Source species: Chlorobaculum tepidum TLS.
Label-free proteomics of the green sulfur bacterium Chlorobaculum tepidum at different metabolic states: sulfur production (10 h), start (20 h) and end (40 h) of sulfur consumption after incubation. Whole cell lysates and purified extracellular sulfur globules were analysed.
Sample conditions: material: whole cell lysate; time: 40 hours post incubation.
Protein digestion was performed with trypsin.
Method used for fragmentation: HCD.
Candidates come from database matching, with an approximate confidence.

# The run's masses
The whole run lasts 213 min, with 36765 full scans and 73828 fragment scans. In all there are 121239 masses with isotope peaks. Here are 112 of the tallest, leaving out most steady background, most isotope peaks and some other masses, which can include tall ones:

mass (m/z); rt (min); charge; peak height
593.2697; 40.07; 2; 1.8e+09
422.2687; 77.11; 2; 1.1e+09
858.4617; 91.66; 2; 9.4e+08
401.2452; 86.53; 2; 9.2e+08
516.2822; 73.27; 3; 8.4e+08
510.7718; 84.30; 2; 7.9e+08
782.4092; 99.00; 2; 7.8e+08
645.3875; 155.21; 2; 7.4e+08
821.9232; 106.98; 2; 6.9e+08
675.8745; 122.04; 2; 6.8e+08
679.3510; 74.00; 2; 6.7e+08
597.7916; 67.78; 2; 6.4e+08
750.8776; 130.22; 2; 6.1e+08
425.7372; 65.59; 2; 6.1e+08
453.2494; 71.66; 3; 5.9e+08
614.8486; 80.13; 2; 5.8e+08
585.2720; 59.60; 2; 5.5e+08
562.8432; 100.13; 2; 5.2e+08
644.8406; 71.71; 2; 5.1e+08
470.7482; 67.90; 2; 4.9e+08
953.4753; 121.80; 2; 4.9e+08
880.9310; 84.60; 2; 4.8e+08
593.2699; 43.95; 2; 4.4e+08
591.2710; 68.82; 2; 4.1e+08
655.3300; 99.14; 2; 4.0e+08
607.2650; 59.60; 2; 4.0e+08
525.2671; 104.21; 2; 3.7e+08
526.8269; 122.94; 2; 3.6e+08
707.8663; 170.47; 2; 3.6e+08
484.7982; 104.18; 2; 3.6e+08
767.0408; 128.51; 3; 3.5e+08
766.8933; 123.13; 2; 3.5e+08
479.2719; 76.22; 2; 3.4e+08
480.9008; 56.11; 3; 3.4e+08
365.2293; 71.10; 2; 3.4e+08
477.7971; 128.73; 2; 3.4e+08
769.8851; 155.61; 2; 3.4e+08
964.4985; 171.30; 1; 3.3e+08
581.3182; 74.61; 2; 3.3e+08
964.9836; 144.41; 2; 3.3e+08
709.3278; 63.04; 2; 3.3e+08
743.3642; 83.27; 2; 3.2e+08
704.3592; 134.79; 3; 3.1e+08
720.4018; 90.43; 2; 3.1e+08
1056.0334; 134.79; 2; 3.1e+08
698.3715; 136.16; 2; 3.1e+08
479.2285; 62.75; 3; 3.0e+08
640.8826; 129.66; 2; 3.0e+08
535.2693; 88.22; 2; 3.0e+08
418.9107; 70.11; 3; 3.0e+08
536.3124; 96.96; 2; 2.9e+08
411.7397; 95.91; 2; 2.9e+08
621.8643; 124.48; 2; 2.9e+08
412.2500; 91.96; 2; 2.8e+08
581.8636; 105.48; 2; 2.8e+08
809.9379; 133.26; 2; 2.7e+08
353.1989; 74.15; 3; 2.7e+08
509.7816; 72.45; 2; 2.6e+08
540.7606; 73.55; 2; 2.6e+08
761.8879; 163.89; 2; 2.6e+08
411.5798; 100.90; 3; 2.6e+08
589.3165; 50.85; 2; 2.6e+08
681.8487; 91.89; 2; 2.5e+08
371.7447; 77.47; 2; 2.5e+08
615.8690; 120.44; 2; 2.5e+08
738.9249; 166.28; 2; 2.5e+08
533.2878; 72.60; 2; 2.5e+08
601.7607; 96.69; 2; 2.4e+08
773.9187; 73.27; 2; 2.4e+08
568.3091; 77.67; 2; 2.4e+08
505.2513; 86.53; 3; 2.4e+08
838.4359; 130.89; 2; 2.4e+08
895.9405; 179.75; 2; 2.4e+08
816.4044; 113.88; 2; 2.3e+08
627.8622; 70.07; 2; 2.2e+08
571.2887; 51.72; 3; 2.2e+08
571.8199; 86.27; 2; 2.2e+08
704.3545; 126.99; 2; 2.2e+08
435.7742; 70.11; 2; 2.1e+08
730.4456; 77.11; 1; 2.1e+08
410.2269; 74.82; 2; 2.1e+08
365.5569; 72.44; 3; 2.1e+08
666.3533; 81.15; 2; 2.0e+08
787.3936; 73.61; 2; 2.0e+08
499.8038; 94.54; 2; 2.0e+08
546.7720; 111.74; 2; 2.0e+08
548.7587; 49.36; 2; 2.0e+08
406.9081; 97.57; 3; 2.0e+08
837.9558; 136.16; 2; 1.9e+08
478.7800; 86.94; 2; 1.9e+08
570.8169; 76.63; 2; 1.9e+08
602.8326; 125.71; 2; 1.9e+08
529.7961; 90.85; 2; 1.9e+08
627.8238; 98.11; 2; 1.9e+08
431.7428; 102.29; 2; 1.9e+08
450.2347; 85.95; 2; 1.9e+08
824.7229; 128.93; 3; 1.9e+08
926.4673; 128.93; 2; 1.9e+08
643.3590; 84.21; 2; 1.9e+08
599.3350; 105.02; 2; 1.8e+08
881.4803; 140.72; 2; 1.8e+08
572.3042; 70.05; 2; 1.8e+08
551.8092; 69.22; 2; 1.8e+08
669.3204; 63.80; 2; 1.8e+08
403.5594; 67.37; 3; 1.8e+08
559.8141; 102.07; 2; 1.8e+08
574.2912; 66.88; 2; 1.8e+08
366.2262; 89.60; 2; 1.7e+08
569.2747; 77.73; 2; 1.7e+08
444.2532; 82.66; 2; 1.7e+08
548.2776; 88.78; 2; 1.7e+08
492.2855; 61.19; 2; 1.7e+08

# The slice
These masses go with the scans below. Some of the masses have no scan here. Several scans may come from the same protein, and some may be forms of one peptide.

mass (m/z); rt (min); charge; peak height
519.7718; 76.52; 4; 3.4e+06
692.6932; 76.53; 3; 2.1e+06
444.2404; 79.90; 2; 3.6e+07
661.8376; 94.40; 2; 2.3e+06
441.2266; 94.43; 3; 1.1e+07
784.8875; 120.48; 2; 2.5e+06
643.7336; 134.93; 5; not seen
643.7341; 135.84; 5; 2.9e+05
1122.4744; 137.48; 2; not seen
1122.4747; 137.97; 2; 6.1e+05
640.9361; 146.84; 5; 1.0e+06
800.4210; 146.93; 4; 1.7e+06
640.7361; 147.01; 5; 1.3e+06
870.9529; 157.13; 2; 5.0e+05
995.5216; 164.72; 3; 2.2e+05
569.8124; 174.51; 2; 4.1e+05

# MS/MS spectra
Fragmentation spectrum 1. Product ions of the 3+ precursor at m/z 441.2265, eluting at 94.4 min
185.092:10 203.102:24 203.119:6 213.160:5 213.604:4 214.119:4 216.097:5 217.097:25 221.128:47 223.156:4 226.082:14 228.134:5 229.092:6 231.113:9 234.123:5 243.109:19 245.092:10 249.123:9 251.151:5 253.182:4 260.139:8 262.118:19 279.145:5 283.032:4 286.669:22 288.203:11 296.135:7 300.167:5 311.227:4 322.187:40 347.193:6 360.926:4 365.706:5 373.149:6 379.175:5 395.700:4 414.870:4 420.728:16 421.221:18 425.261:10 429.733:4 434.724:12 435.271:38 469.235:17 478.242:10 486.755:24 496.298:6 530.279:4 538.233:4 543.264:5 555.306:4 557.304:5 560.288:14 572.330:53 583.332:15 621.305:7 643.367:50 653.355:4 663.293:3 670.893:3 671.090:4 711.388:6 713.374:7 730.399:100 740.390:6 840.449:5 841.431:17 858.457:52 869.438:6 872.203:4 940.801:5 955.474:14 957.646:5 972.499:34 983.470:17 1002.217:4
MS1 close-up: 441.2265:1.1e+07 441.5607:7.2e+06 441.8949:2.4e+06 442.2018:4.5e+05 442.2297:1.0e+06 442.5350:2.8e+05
Interpreted peaks:
322.187,y2 +RF
435.271,y3 +I
572.330,y4 +H
286.669,y4 2+
643.367,y5 +A
730.399,y6 +S
365.706,y6 2+
858.457,y7 +Q
429.733,y7 2+
972.499,y8 +N
486.755,y8 2+
560.288,y9 2+ +F
203.102,b2 +TT
555.306,y4-NH3
713.374,y6-NH3
840.449,y7-H2O
841.431,y7-NH3
420.728,y7-H2O 2+
421.221,y7-NH3 2+
955.474,y8-NH3
478.242,y8-NH3 2+
185.092,b2-H2O
216.097,QS internal
221.128,TF-CO internal
223.156,HI-CO internal
231.113,TF-H2O internal
234.123,FN-CO internal
243.109,NQ internal
249.123,TF internal
251.151,HI internal
262.118,FN internal
296.135,SAH internal
Sequence: TTFNQSAHIRF, probability 99%
Protein: Sulfite reductase, dissimilatory-type, beta subunit (dsrB-1, Q8KE39)

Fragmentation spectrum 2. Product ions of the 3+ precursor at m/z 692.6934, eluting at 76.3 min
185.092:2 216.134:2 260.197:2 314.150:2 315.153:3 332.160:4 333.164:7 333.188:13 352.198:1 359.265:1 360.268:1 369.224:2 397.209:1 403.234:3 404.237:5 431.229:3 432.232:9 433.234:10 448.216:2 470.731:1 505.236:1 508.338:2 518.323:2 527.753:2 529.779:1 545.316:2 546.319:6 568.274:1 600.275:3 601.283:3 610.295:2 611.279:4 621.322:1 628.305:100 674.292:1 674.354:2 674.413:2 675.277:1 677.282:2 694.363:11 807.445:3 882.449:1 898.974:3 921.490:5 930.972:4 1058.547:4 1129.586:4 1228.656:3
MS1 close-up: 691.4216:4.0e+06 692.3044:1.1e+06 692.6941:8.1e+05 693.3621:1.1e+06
Interpreted peaks:
369.224,y3 +PPR
694.363,y6 +PNN
807.445,y7 +L
921.490,y8 +N
1058.547,y9 +H
529.779,y9 2+
1129.586,y10 +A
1228.656,y11 +V
882.449,y16 2+
930.972,y17 2+ +P
216.134,b2 +SK
352.198,y3-NH3
898.974,y17-CH4SO 2+
Sequence: SKPSTM[Oxidation]SLVAHNLPNNPPR, probability 99%
Protein: Sulfite reductase, dissimilatory-type, beta subunit (dsrB-1, Q8KE39)

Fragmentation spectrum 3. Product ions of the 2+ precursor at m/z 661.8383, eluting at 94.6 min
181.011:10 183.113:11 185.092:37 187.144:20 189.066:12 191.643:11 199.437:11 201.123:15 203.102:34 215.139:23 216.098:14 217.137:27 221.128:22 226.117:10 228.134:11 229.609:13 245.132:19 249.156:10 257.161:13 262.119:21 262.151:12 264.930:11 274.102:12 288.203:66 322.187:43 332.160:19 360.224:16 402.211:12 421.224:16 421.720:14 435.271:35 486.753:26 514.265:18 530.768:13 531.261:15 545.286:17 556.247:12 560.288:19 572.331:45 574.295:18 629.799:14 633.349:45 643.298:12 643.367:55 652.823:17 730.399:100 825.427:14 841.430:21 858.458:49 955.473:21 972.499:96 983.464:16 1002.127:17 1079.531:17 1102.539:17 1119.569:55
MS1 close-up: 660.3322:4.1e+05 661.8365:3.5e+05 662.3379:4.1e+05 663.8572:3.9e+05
Interpreted peaks:
322.187,y2 +RF
435.271,y3 +I
572.331,y4 +H
643.367,y5 +A
730.399,y6 +S
858.458,y7 +Q
972.499,y8 +N
486.753,y8 2+
1119.569,y9 +F
560.288,y9 2+
203.102,b2 +TT
841.430,y7-NH3
955.473,y8-NH3
1102.539,y9-NH3
185.092,b2-H2O
332.160,b3-H2O
983.464,b9-NH3
652.823,parent-NH3 2+
216.098,QS internal
262.119,FN internal
Sequence: TTFNQSAHIRF via the M+1 peak, probability 99%
Protein: Sulfite reductase, dissimilatory-type, beta subunit (dsrB-1, Q8KE39)

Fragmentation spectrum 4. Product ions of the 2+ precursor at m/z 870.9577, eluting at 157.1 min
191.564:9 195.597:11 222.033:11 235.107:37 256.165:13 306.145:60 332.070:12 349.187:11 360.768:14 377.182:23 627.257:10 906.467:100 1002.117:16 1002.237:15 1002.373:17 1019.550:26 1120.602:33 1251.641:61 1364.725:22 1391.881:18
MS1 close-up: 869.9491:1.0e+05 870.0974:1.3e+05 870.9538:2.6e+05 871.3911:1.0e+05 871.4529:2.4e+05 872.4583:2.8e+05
Interpreted peaks:
906.467,y8
1019.550,y9 +L
1120.602,y10 +T
1251.641,y11 +M
1364.725,y12 +I
235.107,b2 +YA
306.145,b3 +A
377.182,b4 +A
349.187,a4
256.165,AAI internal
Sequence: YAAAIMTLPEYAASLR, probability 90%
Protein: Phosphate-binding protein, putative (CT1106, Q8KDE6)

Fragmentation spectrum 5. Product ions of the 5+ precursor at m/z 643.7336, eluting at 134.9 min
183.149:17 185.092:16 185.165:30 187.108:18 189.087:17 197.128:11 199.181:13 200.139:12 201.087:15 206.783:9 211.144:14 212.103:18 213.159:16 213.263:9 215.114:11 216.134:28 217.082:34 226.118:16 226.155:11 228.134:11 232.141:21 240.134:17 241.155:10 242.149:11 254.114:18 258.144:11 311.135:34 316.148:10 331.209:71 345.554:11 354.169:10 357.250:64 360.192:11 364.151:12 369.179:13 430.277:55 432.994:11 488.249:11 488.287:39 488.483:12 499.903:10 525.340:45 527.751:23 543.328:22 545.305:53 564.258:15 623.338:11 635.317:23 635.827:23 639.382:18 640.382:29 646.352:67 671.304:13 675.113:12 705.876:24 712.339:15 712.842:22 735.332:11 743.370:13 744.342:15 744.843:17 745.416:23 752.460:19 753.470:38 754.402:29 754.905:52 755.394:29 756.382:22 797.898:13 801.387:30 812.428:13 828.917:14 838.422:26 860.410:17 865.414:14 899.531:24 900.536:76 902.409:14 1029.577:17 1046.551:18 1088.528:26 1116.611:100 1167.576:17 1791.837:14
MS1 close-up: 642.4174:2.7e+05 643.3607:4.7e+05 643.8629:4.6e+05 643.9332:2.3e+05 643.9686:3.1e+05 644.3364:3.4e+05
Interpreted peaks:
232.141,y2 +GR
331.209,y3 +V
430.277,y4 +V
545.305,y5 +D
646.352,y6 +T
745.416,y7 +V
705.876,y12 2+
754.402,y13 2+ +P
216.134,b2 +SK
735.332,b7
635.317,b12 2+
215.114,y2-NH3
316.148,VTD internal
754.905,y13 2+ isotope
Sequence: SKPSTM[Oxidation]SLVAHNLPNNPPRWPEVTDVVGR, probability 90%
Protein: Sulfite reductase, dissimilatory-type, beta subunit (dsrB-1, Q8KE39)
Likely co-fragmented peptide: GISEFLNPAPLK (2+), giving b3 258.144, y3 357.250, y5 525.340, y6 639.382, y8 899.531

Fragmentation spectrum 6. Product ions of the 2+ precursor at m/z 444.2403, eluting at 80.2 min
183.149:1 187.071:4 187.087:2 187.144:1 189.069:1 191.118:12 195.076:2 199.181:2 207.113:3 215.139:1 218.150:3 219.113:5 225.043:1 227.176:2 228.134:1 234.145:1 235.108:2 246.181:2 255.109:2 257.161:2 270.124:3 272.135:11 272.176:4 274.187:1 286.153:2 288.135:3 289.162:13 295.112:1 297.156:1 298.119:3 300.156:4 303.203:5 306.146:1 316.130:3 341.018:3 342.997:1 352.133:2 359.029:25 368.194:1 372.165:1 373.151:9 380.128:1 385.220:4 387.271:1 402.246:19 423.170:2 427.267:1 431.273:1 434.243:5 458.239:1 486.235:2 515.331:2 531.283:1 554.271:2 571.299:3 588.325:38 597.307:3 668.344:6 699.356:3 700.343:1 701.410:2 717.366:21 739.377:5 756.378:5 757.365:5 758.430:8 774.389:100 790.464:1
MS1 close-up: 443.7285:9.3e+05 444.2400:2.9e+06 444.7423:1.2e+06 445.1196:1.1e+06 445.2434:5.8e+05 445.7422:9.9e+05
Interpreted peaks:
289.162,y2 +NR
402.246,y3 +I
588.325,y4 +W
717.366,y5 +E
774.389,y6 +G
300.156,b3 +IGE
486.235,b4 +W
272.135,y2-NH3
385.220,y3-NH3
571.299,y4-NH3
286.153,y4-NH3 2+
699.356,y5-H2O
700.343,y5-NH3
756.378,y6-H2O
757.365,y6-NH3
458.239,a4
187.071,GE internal
228.134,IN internal
288.135,EW-CO internal
298.119,EW-H2O internal
316.130,EW internal
373.151,GEW internal
Sequence: IGEWINR, probability 99%
Protein: Sulfite reductase, dissimilatory-type, beta subunit (dsrB-1, Q8KE39)
Likely co-fragmented peptide: FAAYMGVK (2+), giving b2 219.113, y2 246.181, y3 303.203, y4 434.243, y5 597.307, y6 668.344, y7 739.377

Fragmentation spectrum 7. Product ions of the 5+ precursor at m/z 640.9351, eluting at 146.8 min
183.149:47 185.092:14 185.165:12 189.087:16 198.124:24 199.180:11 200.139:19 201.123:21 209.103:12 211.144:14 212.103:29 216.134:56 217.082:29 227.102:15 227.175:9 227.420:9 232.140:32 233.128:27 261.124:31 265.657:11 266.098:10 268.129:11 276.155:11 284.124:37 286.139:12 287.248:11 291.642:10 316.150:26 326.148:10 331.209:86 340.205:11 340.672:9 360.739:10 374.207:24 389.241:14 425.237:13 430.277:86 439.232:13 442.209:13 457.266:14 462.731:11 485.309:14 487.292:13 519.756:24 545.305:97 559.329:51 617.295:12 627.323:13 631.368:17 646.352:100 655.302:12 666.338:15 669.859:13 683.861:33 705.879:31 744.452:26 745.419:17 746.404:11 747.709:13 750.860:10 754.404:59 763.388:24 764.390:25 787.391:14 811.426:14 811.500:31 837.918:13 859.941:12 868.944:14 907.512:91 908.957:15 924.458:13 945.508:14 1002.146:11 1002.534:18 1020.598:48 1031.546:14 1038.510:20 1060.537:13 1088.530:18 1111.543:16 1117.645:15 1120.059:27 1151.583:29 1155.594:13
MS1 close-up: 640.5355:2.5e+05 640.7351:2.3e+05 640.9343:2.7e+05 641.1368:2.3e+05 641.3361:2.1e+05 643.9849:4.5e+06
Interpreted peaks:
232.140,y2 +GR
331.209,y3 +V
430.277,y4 +V
545.305,y5 +D
646.352,y6 +T
745.419,y7 +V
705.879,y12 2+
754.404,y13 2+ +P
811.426,y14 2+ +N
868.944,y15 2+ +N[Deamidated]
216.134,b2 +SK
1002.534,b10
627.323,b12 2+ +HN
683.861,b13 2+ +L
859.941,y15-H2O 2+
908.957,y16-NH3 2+
198.124,b2-H2O
837.918,b16-H2O 2+
268.129,PST-H2O internal
286.139,PST internal
316.150,VTD internal
617.295,PSTMSL internal
666.338,PRWPE internal
763.388,PPRWPE internal
764.390,PPRWPE internal isotope
Sequence: SKPSTMSLVAHNLPN[Deamidated]NPPRWPEVTDVVGR via the M+1 peak, probability 45%; SKPSTMSLVAHNLPNNPPRWPEVTDVVGR via the M+2 peak, probability 40%; another sequence or form, probability 15%
Protein: Sulfite reductase, dissimilatory-type, beta subunit (dsrB-1, Q8KE39)

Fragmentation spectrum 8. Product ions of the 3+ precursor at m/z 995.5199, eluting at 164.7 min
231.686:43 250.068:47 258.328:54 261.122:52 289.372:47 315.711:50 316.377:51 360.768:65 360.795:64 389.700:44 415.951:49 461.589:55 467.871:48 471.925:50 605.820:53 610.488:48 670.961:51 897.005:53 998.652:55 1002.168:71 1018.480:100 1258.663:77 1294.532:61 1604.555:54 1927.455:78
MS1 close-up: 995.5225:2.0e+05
Interpreted peaks: -
Sequence: unidentified

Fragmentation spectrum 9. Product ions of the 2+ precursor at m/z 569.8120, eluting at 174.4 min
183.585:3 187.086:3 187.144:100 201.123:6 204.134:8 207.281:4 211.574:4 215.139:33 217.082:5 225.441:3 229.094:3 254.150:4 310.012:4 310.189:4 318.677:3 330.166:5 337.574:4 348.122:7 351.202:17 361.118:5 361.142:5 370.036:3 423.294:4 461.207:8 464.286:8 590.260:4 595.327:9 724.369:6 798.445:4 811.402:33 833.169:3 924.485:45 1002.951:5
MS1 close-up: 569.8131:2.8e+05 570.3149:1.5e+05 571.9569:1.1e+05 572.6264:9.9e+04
Interpreted peaks:
204.134,y2 +GK
351.202,y3 +F
464.286,y4 +L
595.327,y5 +M
724.369,y6 +E
811.402,y7 +S
924.485,y8 +L
215.139,b2 +TL
187.144,a2
201.123,LS internal
217.082,SE internal
330.166,LSE internal
348.122,SEM internal
461.207,LSEM internal
Sequence: TLLSEMLFGK, probability 99%
Protein: Phosphate-binding protein, putative (CT1106, Q8KDE6)

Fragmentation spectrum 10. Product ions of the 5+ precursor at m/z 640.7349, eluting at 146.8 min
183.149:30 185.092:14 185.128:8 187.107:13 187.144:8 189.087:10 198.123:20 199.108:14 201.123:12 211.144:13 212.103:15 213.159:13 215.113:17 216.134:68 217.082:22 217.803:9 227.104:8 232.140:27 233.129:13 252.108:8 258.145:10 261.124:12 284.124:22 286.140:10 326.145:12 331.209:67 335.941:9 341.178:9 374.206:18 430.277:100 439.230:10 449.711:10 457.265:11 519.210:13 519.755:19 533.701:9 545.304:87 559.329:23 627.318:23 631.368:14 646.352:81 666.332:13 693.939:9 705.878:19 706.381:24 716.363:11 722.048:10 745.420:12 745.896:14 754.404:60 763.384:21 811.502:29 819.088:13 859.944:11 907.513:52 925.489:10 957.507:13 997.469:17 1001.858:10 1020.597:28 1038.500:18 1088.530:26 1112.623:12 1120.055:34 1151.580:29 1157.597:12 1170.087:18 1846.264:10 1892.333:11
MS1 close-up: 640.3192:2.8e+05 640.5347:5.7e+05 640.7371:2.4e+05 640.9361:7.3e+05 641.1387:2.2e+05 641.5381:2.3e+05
Interpreted peaks:
232.140,y2 +GR
331.209,y3 +V
430.277,y4 +V
545.304,y5 +D
646.352,y6 +T
745.420,y7 +V
1157.597,y10 +WPE
705.878,y12 2+ +PR
754.404,y13 2+ +P
216.134,b2 +SK
627.318,b12 2+
215.113,y2-NH3
745.896,y13-NH3 2+
198.123,b2-H2O
199.108,b2-NH3
183.149,LP-CO internal
185.092,PS internal
189.087,ST internal
201.123,SL internal
211.144,LP internal
212.103,PN internal
213.159,LV internal
217.082,TD internal
227.104,PE internal
252.108,HN internal
286.140,PST internal
326.145,PNN internal
439.230,NLPN internal
666.332,PRWPE internal
763.384,PPRWPE internal
706.381,y12 2+ isotope
Sequence: SKPSTMSLVAHNLPNNPPRWPEVTDVVGR via the M+1 peak, probability 80%; another sequence or form, probability 20%
Protein: Sulfite reductase, dissimilatory-type, beta subunit (dsrB-1, Q8KE39), if the peptide is right

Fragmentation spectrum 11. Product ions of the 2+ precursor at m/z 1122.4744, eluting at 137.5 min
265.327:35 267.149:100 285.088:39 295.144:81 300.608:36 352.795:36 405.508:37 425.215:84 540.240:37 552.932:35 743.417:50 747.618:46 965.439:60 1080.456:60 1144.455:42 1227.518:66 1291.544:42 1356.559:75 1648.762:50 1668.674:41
Interpreted peaks:
425.215,y3 +SYR
540.240,y4 +D
1144.455,y9
295.144,b2 +FF
965.439,y8-CH4SO
1080.456,y9-CH4SO
267.149,a2
Sequence: FFEETGLEFDDNM[Oxidation]IDSYR, probability 90%
Protein: Sulfite reductase, dissimilatory-type, beta subunit (dsrB-1, Q8KE39)

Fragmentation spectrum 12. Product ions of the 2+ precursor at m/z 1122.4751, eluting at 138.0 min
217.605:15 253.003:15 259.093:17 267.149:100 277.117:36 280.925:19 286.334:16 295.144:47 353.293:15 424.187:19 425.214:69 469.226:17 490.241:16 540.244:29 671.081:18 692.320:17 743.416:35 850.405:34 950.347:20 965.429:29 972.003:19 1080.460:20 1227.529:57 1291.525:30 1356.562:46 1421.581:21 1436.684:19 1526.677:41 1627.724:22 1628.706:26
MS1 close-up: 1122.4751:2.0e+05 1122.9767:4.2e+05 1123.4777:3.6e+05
The same precursor as scan 11. Recurring here: scan 11's b2, y3 and y4.
Interpreted peaks:
425.214,y3 +SYR
540.244,y4 +D
1291.525,y10
295.144,b2 +FF
424.187,b3 +E
850.405,y7-CH4SO
965.429,y8-CH4SO
1080.460,y9-CH4SO
1227.529,y10-CH4SO
1526.677,y13-CH4SO
1627.724,y14-CH4SO
267.149,a2
Sequence: FFEETGLEFDDNM[Oxidation]IDSYR, probability 90%
Protein: Sulfite reductase, dissimilatory-type, beta subunit (dsrB-1, Q8KE39)

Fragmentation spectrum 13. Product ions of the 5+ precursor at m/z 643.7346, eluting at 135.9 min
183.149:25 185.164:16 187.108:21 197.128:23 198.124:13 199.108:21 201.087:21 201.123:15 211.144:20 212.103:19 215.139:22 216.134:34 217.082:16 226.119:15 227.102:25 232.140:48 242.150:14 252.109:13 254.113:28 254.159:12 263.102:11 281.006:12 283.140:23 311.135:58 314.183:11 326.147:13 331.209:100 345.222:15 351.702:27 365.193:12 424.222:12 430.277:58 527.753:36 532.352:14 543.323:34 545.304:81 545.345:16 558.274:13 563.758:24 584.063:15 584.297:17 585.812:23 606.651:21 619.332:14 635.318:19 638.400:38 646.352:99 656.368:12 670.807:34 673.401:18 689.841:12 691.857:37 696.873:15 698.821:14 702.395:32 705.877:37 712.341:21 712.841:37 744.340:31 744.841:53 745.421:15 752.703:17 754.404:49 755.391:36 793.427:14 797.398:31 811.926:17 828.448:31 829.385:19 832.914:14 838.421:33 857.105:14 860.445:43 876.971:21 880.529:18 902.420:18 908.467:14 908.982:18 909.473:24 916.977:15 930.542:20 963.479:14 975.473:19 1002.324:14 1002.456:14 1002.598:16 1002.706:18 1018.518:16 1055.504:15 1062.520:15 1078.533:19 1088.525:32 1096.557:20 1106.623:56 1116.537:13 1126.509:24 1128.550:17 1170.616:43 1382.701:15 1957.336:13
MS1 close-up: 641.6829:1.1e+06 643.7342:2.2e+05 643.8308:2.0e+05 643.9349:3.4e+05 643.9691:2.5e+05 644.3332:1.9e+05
The same precursor as scan 5. Shared peaks include scan 5's y2, y3, y4, y5, y6, y7, y12 2+ and y13 2+.
Interpreted peaks:
232.140,y2 +GR
331.209,y3 +V
430.277,y4 +V
545.304,y5 +D
646.352,y6 +T
745.421,y7 +V
705.877,y12 2+
754.404,y13 2+ +P
916.977,y16 2+ +PNN
216.134,b2 +SK
1018.518,b10
635.318,b12 2+ +HN
1382.701,b13 +L
691.857,b13 2+
797.398,b15 2+ +PN
857.105,b23 3+
314.183,y3-NH3
696.873,y12-H2O 2+
908.467,y16-NH3 2+
198.124,b2-H2O
199.108,b2-NH3
326.147,PNN internal
365.193,HNL internal
Sequence: SKPSTM[Oxidation]SLVAHNLPNNPPRWPEVTDVVGR, probability 90%
Protein: Sulfite reductase, dissimilatory-type, beta subunit (dsrB-1, Q8KE39)

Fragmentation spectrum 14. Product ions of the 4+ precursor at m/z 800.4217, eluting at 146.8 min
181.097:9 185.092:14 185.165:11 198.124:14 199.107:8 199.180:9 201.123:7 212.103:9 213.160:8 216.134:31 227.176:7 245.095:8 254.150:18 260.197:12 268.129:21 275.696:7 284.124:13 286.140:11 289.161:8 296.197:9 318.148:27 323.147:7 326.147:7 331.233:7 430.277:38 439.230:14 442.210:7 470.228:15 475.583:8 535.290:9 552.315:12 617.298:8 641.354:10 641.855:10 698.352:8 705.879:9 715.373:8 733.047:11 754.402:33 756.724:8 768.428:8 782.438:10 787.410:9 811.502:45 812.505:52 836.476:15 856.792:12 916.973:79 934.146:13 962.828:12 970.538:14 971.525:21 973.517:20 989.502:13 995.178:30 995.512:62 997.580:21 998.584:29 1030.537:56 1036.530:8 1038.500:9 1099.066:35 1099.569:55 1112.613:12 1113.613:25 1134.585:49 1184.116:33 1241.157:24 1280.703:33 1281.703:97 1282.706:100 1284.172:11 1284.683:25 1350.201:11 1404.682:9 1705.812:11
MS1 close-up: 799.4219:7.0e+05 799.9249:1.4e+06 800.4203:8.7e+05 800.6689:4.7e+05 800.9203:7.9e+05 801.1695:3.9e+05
Compared with scan 5, this peptide measures about 15.97 Da lighter. The peaks in common include scan 5's b2, y4, y12 2+ and y13 2+.
Interpreted peaks:
430.277,y4
705.879,y12 2+
754.402,y13 2+ +P
916.973,y16 2+ +PNN
973.517,y17 2+ +L
1030.537,y18 2+ +N
1099.066,y19 2+ +H
733.047,y19 3+
1134.585,y20 2+ +A
756.724,y20 3+
1184.116,y21 2+ +V
1284.172,y23 2+ +SL
962.828,y26 3+ +STM
995.178,y27 3+ +P
216.134,b2 +SK
198.124,b2-H2O
199.107,b2-NH3
268.129,PST-H2O internal
286.140,PST internal
323.147,AHN internal
326.147,PNN internal
439.230,NLPN internal
617.298,PSTMSL internal
995.512,y27 3+ isotope
1099.569,y19 2+ isotope
1284.683,y23 2+ isotope
Sequence: SKPSTMSLVAHNLPNNPPRWPEVTDVVGR, probability 90%
Protein: Sulfite reductase, dissimilatory-type, beta subunit (dsrB-1, Q8KE39)
Likely co-fragmented peptide: VAM[Oxidation]PADWPNNLLIK (2+), giving y2 260.197, b3 318.148, y7 811.502, y8 997.580, y9 1112.613, y11 1280.703

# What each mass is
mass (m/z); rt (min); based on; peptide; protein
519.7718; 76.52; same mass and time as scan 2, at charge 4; SKPSTM[Oxidation]SLVAHNLPNNPPR; dsrB-1
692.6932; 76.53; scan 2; SKPSTM[Oxidation]SLVAHNLPNNPPR; dsrB-1
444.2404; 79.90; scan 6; IGEWINR; dsrB-1
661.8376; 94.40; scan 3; TTFNQSAHIRF via the M+1 peak; dsrB-1
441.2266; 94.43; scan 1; TTFNQSAHIRF; dsrB-1
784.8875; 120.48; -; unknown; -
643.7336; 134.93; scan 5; SKPSTM[Oxidation]SLVAHNLPNNPPRWPEVTDVVGR; dsrB-1
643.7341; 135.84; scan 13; SKPSTM[Oxidation]SLVAHNLPNNPPRWPEVTDVVGR; dsrB-1
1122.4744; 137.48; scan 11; FFEETGLEFDDNM[Oxidation]IDSYR; dsrB-1
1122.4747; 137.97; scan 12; FFEETGLEFDDNM[Oxidation]IDSYR; dsrB-1
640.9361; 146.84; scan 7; SKPSTMSLVAHNLPN[Deamidated]NPPRWPEVTDVVGR via the M+1 peak (uncertain); dsrB-1
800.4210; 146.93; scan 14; SKPSTMSLVAHNLPNNPPRWPEVTDVVGR; dsrB-1
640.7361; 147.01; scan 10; SKPSTMSLVAHNLPNNPPRWPEVTDVVGR via the M+1 peak (uncertain); dsrB-1, if the peptide is right
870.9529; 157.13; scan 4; YAAAIMTLPEYAASLR; Phosphate-binding protein, putative (Q8KDE6)
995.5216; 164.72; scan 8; unknown; -
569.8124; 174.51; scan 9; TLLSEMLFGK; Phosphate-binding protein, putative (Q8KDE6)

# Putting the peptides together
- Scans 1, 2, 3, 5, 6, 7, 11, 12, 13 and 14: 5 peptides of Sulfite reductase, dissimilatory-type, beta subunit (dsrB-1, Q8KE39). These scans cover residues 273-301, 316-322, 328-345 and 349-359 of its 359 residues. Scan 10 may belong here too.
- Scans 4 and 9: 2 peptides of Phosphate-binding protein, putative (CT1106, Q8KDE6). These scans cover residues 181-190 and 214-229 of its 312 residues.